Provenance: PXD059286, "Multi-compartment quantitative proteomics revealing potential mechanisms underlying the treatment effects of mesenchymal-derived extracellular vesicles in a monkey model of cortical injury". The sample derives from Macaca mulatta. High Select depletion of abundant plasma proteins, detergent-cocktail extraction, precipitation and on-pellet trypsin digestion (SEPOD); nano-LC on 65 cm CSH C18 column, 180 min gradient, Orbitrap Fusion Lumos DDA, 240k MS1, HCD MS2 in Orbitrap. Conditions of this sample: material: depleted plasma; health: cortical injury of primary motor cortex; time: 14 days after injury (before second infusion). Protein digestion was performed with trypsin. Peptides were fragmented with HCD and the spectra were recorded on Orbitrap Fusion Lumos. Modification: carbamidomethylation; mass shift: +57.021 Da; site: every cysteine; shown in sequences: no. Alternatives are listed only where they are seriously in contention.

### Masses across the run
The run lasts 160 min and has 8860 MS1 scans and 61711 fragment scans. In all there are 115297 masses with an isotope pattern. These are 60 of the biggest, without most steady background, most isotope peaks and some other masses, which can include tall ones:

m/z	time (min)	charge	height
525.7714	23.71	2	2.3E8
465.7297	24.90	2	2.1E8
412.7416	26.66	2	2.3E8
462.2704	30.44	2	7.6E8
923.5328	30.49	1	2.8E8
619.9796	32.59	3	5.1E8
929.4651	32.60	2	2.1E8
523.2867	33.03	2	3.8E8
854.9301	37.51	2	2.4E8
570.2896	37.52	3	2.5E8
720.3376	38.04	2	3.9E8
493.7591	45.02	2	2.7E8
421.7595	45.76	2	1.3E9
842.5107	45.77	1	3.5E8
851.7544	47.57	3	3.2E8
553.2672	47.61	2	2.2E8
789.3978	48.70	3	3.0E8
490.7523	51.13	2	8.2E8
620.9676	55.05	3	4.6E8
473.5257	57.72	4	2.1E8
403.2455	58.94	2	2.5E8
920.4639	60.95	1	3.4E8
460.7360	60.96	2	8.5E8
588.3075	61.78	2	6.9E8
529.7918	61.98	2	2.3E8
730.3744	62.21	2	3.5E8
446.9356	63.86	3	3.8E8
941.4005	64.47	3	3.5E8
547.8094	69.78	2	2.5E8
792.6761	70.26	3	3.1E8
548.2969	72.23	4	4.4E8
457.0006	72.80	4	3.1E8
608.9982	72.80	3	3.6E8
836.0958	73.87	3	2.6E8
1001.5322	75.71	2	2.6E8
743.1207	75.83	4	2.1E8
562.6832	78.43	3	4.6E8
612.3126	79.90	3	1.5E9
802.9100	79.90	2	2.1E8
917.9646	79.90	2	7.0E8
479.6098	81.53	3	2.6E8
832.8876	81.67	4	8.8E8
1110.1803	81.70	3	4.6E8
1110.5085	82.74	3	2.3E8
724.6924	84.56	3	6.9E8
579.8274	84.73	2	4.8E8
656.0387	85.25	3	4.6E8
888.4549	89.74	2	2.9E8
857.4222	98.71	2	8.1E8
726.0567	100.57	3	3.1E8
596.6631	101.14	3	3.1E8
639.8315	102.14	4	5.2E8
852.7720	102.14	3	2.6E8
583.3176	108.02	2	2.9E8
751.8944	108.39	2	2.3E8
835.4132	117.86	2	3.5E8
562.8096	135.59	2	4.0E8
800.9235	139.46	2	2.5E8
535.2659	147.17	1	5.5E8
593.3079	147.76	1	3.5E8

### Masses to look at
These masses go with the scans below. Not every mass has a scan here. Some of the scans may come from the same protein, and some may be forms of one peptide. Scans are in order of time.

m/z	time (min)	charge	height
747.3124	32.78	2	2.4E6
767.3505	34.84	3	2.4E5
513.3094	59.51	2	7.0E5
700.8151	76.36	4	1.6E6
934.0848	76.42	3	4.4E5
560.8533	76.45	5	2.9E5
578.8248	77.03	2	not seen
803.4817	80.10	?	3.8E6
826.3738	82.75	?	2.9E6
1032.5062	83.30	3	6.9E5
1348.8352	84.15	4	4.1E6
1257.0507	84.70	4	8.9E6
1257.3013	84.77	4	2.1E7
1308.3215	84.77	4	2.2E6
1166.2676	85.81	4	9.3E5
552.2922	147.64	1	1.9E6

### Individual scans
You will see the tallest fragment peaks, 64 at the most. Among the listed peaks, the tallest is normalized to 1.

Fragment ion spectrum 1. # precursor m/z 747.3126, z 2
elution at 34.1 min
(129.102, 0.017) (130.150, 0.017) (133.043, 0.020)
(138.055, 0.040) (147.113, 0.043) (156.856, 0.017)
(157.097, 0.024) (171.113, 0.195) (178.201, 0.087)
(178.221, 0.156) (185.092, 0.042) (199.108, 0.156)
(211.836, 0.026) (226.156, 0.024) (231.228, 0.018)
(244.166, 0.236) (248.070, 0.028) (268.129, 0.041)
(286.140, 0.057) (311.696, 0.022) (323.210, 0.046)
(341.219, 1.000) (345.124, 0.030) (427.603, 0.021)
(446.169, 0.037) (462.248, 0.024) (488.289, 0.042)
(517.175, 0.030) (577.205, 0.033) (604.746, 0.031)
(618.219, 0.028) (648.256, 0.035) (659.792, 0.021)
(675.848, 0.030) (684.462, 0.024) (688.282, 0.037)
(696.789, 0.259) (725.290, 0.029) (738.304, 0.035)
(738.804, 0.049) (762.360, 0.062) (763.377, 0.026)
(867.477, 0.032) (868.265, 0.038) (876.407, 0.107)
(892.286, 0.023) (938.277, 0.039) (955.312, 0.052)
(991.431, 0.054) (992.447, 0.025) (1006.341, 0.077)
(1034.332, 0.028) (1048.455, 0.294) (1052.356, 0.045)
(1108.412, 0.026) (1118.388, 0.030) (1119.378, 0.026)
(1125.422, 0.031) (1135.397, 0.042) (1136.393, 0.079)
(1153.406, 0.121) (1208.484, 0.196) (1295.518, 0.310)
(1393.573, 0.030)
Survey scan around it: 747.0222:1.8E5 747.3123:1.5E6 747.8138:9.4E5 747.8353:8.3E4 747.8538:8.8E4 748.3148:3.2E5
Plausible peptides:
1. TPSCGDNCNFPPK: firm, 99%
Source protein: C4b-binding protein alpha chain (EGK_01711, G7MEQ0)
Peak identities:
- 129.102: y1-H2O
- 133.043: immonium C(cam)
- 147.113: y1
- 157.097: int. PS-CO
- 171.113: a2
- 185.092: int. PS
- 199.108: b2
- 226.156: y2-H2O
- 244.166: y2
- 248.070: int. SC
- 268.129: b3-H2O
- 286.140: b3
- 323.210: y3-H2O
- 341.219: y3
- 345.124: int. PSC
- 446.169: b4
- 488.289: y4
- 517.175: int. PSCGD
- 604.746: y10²⁺
- 618.219: b6
- 648.256: y11²⁺
- 688.282: y12-NH3²⁺
- 696.789: y12²⁺
- 738.304: parent-H2O²⁺
- 738.804: parent-NH3²⁺
- 762.360: y6
- 876.407: y7
- 892.286: b8
- 991.431: y8
- 1006.341: b9
- 1048.455: y9
- 1135.397: b10-H2O
- 1153.406: b10
- 1208.484: y10
- 1295.518: y11

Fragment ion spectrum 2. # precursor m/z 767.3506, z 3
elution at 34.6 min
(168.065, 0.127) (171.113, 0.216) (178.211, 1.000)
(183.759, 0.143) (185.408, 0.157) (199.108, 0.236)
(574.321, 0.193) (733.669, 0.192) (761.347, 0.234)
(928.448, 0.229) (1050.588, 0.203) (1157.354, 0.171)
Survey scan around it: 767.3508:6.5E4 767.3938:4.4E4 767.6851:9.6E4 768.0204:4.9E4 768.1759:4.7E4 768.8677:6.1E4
Plausible peptides:
1. TPSCGDNCNFPPKIAHGHYK: tentative, 60%
2. anything else: tentative, 40%
Source protein: C4b-binding protein alpha chain (EGK_01711, G7MEQ0), if the peptide is right
Peak identities:
- 171.113: a2
- 199.108: b2
- 574.321: y10²⁺
- 733.669: y19³⁺
- 761.347: parent-H2O³⁺
- 1050.588: y9

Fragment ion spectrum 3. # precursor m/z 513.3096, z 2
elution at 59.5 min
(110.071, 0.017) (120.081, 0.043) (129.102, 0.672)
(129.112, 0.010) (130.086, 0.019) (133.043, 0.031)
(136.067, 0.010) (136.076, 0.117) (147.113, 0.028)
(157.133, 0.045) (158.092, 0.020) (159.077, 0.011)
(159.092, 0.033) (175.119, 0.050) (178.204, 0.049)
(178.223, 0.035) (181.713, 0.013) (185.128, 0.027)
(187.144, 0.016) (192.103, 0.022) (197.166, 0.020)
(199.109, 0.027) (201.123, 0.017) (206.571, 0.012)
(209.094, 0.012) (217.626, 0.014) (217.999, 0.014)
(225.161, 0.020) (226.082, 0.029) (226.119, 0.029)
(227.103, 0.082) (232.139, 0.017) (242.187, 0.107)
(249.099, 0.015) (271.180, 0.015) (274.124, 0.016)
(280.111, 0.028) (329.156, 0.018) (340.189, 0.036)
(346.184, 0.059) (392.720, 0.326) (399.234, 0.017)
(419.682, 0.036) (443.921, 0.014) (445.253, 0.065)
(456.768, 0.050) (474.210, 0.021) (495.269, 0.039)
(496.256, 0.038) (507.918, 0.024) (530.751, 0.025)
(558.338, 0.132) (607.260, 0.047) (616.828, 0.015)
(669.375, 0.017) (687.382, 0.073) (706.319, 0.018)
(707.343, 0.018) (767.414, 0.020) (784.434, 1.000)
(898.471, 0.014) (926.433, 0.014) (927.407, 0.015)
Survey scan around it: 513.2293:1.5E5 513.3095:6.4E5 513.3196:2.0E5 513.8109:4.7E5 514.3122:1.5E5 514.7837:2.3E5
Plausible peptides:
1. LKPELVNGR: tentative, 50%
2. LKPEIVNGR: tentative, 50%
The sequence fits with Ile and with Leu.
Source protein: C4b-binding protein alpha chain (EGK_01711, G7MEQ0)
Peak identities for the first candidate:
- 129.112: immonium R
- 158.092: y1-NH3
- 175.119: y1
- 199.109: int. PE-CO
- 209.094: int. PE-H2O
- 225.161: b2-NH3
- 227.103: int. PE
- 232.139: y2
- 242.187: b2
- 329.156: y3-NH3
- 340.189: int. PEL
- 346.184: y3
- 392.720: y7²⁺
- 445.253: y4
- 456.768: y8²⁺
- 558.338: y5
- 669.375: y6-H2O
- 687.382: y6
- 767.414: y7-NH3
- 784.434: y7

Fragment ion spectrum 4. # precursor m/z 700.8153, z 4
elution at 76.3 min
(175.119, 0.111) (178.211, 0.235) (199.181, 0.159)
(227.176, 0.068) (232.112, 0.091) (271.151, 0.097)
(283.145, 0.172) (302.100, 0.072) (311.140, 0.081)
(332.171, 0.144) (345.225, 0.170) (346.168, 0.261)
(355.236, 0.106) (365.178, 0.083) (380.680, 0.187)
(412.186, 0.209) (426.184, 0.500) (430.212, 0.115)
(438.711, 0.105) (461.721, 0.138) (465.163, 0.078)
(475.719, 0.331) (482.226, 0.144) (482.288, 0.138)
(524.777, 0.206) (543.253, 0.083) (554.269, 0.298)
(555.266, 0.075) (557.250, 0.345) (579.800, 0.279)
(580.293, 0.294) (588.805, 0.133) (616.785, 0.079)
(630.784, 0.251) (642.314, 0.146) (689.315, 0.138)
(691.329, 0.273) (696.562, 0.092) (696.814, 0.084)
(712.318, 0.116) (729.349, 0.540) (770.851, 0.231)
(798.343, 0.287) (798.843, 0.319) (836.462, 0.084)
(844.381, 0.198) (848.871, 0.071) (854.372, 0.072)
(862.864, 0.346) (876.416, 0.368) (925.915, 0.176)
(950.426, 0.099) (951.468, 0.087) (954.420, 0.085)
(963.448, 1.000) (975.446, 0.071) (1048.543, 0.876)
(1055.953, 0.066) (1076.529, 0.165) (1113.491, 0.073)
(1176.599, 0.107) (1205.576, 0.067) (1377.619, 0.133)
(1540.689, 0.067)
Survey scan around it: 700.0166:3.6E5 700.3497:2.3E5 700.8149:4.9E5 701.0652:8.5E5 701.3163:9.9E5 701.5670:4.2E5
Plausible peptides:
1. NRPAN(deam)HCVYFYGDEISFSCHGIR: good, 90%
2. N(deam)RPANHCVYFYGDEISFSCHGIR: speculative, 5%
The peaks do not settle the modification site.
Source protein: C4b-binding protein alpha chain (EGK_01711, G7MEQ0)
Peak identities for the first candidate:
- 175.119: y1
- 271.151: b2
- 283.145: int. YF-CO
- 302.100: int. GDE
- 311.140: int. YF
- 345.225: y3
- 346.168: b6²⁺
- 365.178: y6²⁺
- 426.184: b7²⁺
- 438.711: y7²⁺
- 465.163: int. YGDE
- 475.719: b8²⁺
- 482.226: y8²⁺
- 482.288: y4
- 554.269: b5
- 557.250: b9²⁺
- 630.784: b10²⁺
- 642.314: y5
- 689.315: y12²⁺
- 691.329: b6
- 696.562: parent-NH3⁴⁺
- 696.814: parent-NH3⁴⁺ iso1
- 712.318: b11²⁺
- 729.349: y6
- 770.851: y13²⁺
- 798.343: b13²⁺
- 798.843: b13²⁺ iso1
- 844.381: y14²⁺
- 862.864: b14²⁺
- 876.416: y7
- 925.915: y15²⁺
- 950.426: b8
- 963.448: y8
- 975.446: y16²⁺
- 1076.529: y9
- 1113.491: b9
- 1205.576: y10
- 1377.619: y12
- 1540.689: y13

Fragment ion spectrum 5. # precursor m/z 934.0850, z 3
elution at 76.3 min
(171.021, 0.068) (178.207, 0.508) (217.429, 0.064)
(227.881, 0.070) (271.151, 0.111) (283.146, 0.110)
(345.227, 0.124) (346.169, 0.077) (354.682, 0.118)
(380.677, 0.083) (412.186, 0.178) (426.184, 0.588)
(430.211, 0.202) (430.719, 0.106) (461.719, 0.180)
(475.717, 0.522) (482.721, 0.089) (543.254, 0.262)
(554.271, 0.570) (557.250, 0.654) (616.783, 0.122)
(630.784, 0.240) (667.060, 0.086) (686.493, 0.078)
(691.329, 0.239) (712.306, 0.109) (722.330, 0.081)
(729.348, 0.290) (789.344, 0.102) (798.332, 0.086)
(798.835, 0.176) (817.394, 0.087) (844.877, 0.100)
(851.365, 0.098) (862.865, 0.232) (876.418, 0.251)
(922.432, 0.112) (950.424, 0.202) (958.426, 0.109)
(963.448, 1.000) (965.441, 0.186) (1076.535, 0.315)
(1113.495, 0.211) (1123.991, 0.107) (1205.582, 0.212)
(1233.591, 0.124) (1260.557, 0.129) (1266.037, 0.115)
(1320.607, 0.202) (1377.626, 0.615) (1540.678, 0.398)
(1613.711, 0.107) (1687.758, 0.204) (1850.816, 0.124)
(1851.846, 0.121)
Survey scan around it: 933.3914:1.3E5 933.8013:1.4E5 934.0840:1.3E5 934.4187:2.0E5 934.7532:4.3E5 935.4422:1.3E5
Same neutral mass as scan 4, in a different charge state and at about the same time. The peaks in common include scan 4's y3, y6, y7, y8, y9, y10, y12 and y13.
Plausible peptides:
1. NRPAN(deam)HCVYFYGDEISFSCHGIR: good, 95%
Source protein: C4b-binding protein alpha chain (EGK_01711, G7MEQ0)
Peak identities:
- 271.151: b2
- 345.227: y3
- 346.169: b6²⁺
- 426.184: b7²⁺
- 475.717: b8²⁺
- 554.271: b5
- 557.250: b9²⁺
- 630.784: b10²⁺
- 691.329: b6
- 712.306: b11²⁺
- 729.348: y6
- 789.344: b13-H2O²⁺
- 798.332: b13²⁺
- 851.365: b7
- 862.865: b14²⁺
- 876.418: y7
- 922.432: a8
- 950.424: b8
- 963.448: y8
- 1076.535: y9
- 1113.495: b9
- 1123.991: y18²⁺
- 1205.582: y10
- 1260.557: b10
- 1320.607: y11
- 1377.626: y12
- 1540.678: y13
- 1687.758: y14
- 1850.816: y15

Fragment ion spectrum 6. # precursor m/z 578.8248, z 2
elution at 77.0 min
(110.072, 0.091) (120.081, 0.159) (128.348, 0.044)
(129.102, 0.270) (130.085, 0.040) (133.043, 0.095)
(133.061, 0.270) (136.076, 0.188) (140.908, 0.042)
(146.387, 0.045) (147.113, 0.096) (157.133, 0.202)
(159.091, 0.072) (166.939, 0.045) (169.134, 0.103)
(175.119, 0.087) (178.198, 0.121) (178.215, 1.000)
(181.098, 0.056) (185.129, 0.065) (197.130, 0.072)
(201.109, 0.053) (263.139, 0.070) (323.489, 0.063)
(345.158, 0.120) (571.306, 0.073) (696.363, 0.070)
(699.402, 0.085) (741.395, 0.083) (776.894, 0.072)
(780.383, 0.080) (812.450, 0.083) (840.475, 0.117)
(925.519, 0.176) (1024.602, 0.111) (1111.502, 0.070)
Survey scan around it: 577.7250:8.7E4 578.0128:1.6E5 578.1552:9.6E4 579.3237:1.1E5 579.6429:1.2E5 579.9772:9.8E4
Plausible peptides:
1. ALCLKPELVN: tentative, 50%
2. ALCLKPEIVN: tentative, 50%
The sequence fits with Ile and with Leu.
Source protein: C4b-binding protein alpha chain (EGK_01711, G7MEQ0)
Peak identities for the first candidate:
- 133.043: immonium C(cam)
- 133.061: y1
- 157.133: a2
- 185.129: b2
- 345.158: b3
- 571.306: y5
- 699.402: y6
- 925.519: b8
- 1024.602: b9

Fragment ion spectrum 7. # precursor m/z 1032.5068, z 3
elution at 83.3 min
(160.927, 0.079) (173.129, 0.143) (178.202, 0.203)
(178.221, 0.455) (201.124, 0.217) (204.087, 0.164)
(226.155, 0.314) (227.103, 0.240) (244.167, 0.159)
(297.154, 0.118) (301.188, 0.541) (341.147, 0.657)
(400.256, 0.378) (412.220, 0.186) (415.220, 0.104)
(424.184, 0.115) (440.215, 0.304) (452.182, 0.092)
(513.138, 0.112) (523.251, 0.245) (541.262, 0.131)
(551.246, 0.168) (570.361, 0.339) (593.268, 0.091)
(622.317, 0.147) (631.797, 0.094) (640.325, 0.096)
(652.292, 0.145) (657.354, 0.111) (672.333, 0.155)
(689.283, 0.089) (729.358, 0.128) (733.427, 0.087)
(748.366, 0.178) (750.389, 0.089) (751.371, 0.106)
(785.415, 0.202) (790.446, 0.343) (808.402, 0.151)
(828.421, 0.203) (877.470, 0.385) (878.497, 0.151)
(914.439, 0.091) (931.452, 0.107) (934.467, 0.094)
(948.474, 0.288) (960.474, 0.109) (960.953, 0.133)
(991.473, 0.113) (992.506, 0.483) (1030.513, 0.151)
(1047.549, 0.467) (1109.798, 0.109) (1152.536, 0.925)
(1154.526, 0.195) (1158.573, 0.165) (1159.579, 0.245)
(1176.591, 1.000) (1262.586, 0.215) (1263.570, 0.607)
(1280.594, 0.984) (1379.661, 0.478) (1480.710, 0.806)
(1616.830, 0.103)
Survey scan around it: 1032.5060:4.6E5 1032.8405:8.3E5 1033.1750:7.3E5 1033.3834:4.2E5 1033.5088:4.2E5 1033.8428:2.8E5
Plausible peptides:
1. LSVDKNQYVEPENVTVQCDSGYGIVGPK: firm, 99%
Source protein: C4b-binding protein alpha chain (EGK_01711, G7MEQ0)
Peak identities:
- 173.129: a2
- 201.124: b2
- 226.155: y2-H2O
- 227.103: int. EP
- 244.167: y2
- 301.188: y3
- 341.147: int. PEN
- 400.256: y4
- 415.220: b4
- 440.215: int. PENV
- 541.262: int. PENVT
- 570.361: y6
- 631.797: y12-H2O²⁺
- 640.325: b6-NH3
- 657.354: b6
- 733.427: y7
- 785.415: b7
- 790.446: y8
- 808.402: b14²⁺
- 877.470: y9
- 931.452: b8-NH3
- 948.474: b8
- 992.506: y10
- 1030.513: b9-NH3
- 1047.549: b9
- 1152.536: y11
- 1158.573: b10-H2O
- 1176.591: b10
- 1262.586: y12-H2O
- 1263.570: b22²⁺
- 1280.594: y12
- 1379.661: y13
- 1480.710: y14

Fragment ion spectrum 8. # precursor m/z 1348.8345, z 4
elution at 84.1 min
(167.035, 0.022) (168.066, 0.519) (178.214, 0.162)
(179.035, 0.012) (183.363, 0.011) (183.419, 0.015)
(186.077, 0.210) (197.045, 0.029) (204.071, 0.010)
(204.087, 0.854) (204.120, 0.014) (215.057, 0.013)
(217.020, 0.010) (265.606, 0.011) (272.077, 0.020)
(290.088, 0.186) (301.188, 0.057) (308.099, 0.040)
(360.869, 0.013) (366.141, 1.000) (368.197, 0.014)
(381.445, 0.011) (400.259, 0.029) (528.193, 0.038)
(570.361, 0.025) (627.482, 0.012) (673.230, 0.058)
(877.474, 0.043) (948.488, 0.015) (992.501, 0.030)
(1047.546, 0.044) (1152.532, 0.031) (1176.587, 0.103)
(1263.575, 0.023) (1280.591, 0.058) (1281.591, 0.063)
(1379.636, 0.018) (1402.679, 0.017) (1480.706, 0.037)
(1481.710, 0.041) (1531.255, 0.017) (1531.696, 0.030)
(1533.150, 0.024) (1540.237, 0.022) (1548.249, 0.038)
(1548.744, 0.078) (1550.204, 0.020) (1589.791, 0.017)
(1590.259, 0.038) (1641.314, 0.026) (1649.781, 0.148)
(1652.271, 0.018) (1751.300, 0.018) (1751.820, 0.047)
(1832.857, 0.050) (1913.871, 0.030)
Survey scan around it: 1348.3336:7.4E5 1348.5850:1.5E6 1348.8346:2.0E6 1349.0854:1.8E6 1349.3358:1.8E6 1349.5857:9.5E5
Plausible peptides:
1. LSVDKNQYVEPEN(HexNAc5Hex6NeuGc1)VTVQCDSGYGIVGPK at M+2: good, 90%
Source protein: C4b-binding protein alpha chain (EGK_01711, G7MEQ0)
Peak identities:
- 168.066: oxonium HexNAc-2H2O
- 186.077: oxonium HexNAc-H2O
- 204.087: oxonium HexNAc
- 290.088: oxonium NeuGc-H2O
- 301.188: y3
- 308.099: oxonium NeuGc
- 366.141: oxonium HexHexNAc
- 400.259: y4
- 528.193: oxonium Hex2HexNAc
- 570.361: y6
- 877.474: y9
- 948.488: b8
- 992.501: y10
- 1047.546: b9
- 1152.532: y11
- 1176.587: b10
- 1263.575: b22²⁺
- 1280.591: y12
- 1281.591: y12 iso1
- 1402.679: b12
- 1480.706: y14
- 1481.710: y14 iso1
- 1548.249: Y0²⁺
- 1548.744: Y0²⁺ iso1
- 1649.781: Y1²⁺

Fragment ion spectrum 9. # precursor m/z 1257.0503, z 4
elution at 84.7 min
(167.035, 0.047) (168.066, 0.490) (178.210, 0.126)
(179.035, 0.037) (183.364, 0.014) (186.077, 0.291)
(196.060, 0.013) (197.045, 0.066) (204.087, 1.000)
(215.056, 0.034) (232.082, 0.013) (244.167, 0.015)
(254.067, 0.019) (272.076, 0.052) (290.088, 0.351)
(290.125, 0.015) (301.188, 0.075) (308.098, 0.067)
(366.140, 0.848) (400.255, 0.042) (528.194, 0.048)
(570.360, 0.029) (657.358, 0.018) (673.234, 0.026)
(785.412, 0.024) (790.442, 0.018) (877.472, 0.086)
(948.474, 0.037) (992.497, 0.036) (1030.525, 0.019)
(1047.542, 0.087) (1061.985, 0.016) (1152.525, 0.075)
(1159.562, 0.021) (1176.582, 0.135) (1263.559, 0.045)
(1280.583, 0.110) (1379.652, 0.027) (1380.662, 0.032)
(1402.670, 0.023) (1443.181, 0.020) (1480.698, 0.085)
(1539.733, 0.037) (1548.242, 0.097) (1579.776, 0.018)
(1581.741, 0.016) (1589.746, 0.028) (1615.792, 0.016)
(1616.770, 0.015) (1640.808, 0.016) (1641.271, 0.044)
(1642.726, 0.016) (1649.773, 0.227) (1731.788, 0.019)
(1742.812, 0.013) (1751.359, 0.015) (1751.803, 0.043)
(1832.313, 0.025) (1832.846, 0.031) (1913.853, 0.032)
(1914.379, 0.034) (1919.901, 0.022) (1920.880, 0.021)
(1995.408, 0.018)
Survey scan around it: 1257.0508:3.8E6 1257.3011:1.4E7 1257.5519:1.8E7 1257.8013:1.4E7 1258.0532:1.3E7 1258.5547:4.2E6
Plausible peptides:
1. LSVDKNQYVEPEN(HexNAc4Hex5NeuGc1)VTVQCDSGYGIVGPK: good, 90%
Source protein: C4b-binding protein alpha chain (EGK_01711, G7MEQ0)
Peak identities:
- 168.066: oxonium HexNAc-2H2O
- 186.077: oxonium HexNAc-H2O
- 204.087: oxonium HexNAc
- 244.167: y2
- 290.088: oxonium NeuGc-H2O
- 301.188: y3
- 308.098: oxonium NeuGc
- 366.140: oxonium HexHexNAc
- 400.255: y4
- 528.194: oxonium Hex2HexNAc
- 570.360: y6
- 657.358: b6
- 785.412: b7
- 790.442: y8
- 877.472: y9
- 948.474: b8
- 992.497: y10
- 1030.525: b9-NH3
- 1047.542: b9
- 1152.525: y11
- 1159.562: b10-NH3
- 1176.582: b10
- 1263.559: b22²⁺
- 1280.583: y12
- 1379.652: y13
- 1380.662: y13 iso1
- 1402.670: b12
- 1480.698: y14
- 1548.242: Y0²⁺
- 1579.776: y15
- 1615.792: b14
- 1649.773: Y1²⁺
- 1919.901: y18

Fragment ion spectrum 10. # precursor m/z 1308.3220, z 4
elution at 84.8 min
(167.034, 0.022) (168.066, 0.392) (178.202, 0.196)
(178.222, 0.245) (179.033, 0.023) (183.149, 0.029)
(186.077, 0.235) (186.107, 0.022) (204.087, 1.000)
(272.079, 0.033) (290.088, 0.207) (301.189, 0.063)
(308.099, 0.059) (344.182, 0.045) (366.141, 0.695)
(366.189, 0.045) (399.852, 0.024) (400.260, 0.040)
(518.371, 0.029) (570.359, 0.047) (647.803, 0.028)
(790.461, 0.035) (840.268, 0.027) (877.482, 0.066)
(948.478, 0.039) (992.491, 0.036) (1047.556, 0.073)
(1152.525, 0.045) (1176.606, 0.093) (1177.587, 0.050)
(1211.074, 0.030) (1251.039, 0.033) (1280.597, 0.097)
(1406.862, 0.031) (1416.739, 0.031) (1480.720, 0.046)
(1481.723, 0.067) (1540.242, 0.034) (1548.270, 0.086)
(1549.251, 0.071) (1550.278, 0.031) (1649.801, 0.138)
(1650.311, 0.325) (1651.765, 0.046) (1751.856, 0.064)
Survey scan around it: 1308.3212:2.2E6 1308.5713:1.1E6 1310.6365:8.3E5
Plausible peptides:
1. LSVDKNQYVEPEN(HexNAc5Hex5NeuGc1)VTVQCDSGYGIVGPK at M+2: good, 90%
Source protein: C4b-binding protein alpha chain (EGK_01711, G7MEQ0)
Peak identities:
- 168.066: oxonium HexNAc-2H2O
- 186.077: oxonium HexNAc-H2O
- 204.087: oxonium HexNAc
- 290.088: oxonium NeuGc-H2O
- 301.189: y3
- 308.099: oxonium NeuGc
- 366.141: oxonium HexHexNAc
- 400.260: y4
- 570.359: y6
- 790.461: y8
- 877.482: y9
- 948.478: b8
- 992.491: y10
- 1047.556: b9
- 1152.525: y11
- 1176.606: b10
- 1211.074: y22-H2O²⁺
- 1280.597: y12
- 1480.720: y14
- 1481.723: y14 iso1
- 1548.270: Y0²⁺
- 1649.801: Y1²⁺
- 1650.311: Y1²⁺ iso1

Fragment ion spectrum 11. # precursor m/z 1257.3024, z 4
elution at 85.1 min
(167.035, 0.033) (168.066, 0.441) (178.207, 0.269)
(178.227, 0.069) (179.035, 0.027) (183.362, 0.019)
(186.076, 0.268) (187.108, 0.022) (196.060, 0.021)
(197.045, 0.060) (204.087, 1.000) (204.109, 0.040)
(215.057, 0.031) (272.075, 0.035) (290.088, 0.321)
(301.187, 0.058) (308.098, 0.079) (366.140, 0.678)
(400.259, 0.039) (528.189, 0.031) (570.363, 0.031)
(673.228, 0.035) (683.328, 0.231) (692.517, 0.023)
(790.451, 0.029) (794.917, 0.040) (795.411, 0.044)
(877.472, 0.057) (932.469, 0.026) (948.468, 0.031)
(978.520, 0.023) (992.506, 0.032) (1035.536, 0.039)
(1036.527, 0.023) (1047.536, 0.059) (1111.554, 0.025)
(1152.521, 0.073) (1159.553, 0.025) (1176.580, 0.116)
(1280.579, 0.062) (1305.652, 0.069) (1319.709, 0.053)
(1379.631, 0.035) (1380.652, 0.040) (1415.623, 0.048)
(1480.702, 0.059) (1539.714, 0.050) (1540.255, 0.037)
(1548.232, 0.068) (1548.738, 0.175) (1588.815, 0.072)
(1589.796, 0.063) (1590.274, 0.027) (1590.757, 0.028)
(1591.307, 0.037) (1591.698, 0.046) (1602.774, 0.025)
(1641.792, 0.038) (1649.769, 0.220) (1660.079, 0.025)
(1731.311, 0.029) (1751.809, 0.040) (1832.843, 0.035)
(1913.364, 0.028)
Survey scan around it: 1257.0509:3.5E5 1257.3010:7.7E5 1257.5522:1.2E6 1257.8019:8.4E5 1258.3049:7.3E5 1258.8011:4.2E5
Plausible peptides:
1. LSVDKNQYVEPEN(HexNAc4Hex5NeuGc1)VTVQCDSGYGIVGPK at M+1: good, 90%
Source protein: C4b-binding protein alpha chain (EGK_01711, G7MEQ0)
Peak identities:
- 168.066: oxonium HexNAc-2H2O
- 186.076: oxonium HexNAc-H2O
- 187.108: int. SV
- 204.087: oxonium HexNAc
- 290.088: oxonium NeuGc-H2O
- 301.187: y3
- 308.098: oxonium NeuGc
- 366.140: oxonium HexHexNAc
- 400.259: y4
- 528.189: oxonium Hex2HexNAc
- 570.363: y6
- 790.451: y8
- 877.472: y9
- 948.468: b8
- 992.506: y10
- 1047.536: b9
- 1152.521: y11
- 1159.553: b10-NH3
- 1176.580: b10
- 1280.579: y12
- 1480.702: y14
- 1548.232: Y0²⁺
- 1548.738: Y0²⁺ iso1
- 1649.769: Y1²⁺
- 1913.364: Y4²⁺

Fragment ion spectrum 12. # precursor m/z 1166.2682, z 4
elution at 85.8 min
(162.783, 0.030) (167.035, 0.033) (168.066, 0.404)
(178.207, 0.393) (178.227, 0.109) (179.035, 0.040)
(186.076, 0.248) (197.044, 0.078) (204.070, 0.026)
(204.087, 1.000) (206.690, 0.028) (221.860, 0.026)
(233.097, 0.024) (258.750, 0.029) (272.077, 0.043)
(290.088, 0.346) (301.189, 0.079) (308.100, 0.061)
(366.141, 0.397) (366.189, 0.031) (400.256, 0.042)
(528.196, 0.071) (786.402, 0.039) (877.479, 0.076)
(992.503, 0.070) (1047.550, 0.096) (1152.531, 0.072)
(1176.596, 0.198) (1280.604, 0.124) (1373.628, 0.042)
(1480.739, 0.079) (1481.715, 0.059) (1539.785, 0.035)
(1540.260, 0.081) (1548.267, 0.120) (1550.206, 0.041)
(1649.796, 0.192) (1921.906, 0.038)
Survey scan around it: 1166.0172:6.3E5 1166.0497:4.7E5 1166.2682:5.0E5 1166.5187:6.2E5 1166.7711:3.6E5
Plausible peptides:
1. LSVDKNQYVEPEN(HexNAc3Hex4NeuGc1)VTVQCDSGYGIVGPK at M+2: good, 90%
Source protein: C4b-binding protein alpha chain (EGK_01711, G7MEQ0)
Peak identities:
- 168.066: oxonium HexNAc-2H2O
- 186.076: oxonium HexNAc-H2O
- 204.087: oxonium HexNAc
- 290.088: oxonium NeuGc-H2O
- 301.189: y3
- 308.100: oxonium NeuGc
- 366.141: oxonium HexHexNAc
- 400.256: y4
- 528.196: oxonium Hex2HexNAc
- 877.479: y9
- 992.503: y10
- 1047.550: b9
- 1152.531: y11
- 1176.596: b10
- 1280.604: y12
- 1480.739: y14
- 1548.267: Y0²⁺
- 1649.796: Y1²⁺

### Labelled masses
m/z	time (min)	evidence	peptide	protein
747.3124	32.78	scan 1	TPSCGDNCNFPPK	C4b-binding protein alpha chain (G7MEQ0)
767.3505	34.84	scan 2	TPSCGDNCNFPPKIAHGHYK (uncertain)	C4b-binding protein alpha chain (G7MEQ0), if the peptide is right
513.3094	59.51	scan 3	LKPELVNGR (I or L uncertain)	C4b-binding protein alpha chain (G7MEQ0)
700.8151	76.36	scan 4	NRPAN(deam)HCVYFYGDEISFSCHGIR (site uncertain)	C4b-binding protein alpha chain (G7MEQ0)
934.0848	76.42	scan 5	NRPAN(deam)HCVYFYGDEISFSCHGIR	C4b-binding protein alpha chain (G7MEQ0)
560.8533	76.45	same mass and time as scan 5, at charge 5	NRPAN(deam)HCVYFYGDEISFSCHGIR	C4b-binding protein alpha chain (G7MEQ0)
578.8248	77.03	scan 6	ALCLKPELVN (I or L uncertain)	C4b-binding protein alpha chain (G7MEQ0)
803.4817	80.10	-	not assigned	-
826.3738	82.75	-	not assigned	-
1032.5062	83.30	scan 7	LSVDKNQYVEPENVTVQCDSGYGIVGPK	C4b-binding protein alpha chain (G7MEQ0)
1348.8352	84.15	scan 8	LSVDKNQYVEPEN(HexNAc5Hex6NeuGc1)VTVQCDSGYGIVGPK at M+2	C4b-binding protein alpha chain (G7MEQ0)
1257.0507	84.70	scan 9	LSVDKNQYVEPEN(HexNAc4Hex5NeuGc1)VTVQCDSGYGIVGPK	C4b-binding protein alpha chain (G7MEQ0)
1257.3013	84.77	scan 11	LSVDKNQYVEPEN(HexNAc4Hex5NeuGc1)VTVQCDSGYGIVGPK at M+1	C4b-binding protein alpha chain (G7MEQ0)
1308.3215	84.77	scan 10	LSVDKNQYVEPEN(HexNAc5Hex5NeuGc1)VTVQCDSGYGIVGPK at M+2	C4b-binding protein alpha chain (G7MEQ0)
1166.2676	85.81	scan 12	LSVDKNQYVEPEN(HexNAc3Hex4NeuGc1)VTVQCDSGYGIVGPK at M+2	C4b-binding protein alpha chain (G7MEQ0)
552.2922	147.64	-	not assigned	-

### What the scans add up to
- Scans 1, 3, 4, 5, 6, 7, 8, 9, 10, 11 and 12: 5 peptides of C4b-binding protein alpha chain (EGK_01711, G7MEQ0). These scans cover residues 454-476, 492-504 and 555-594 of its 670 residues. Scan 2 may belong here too.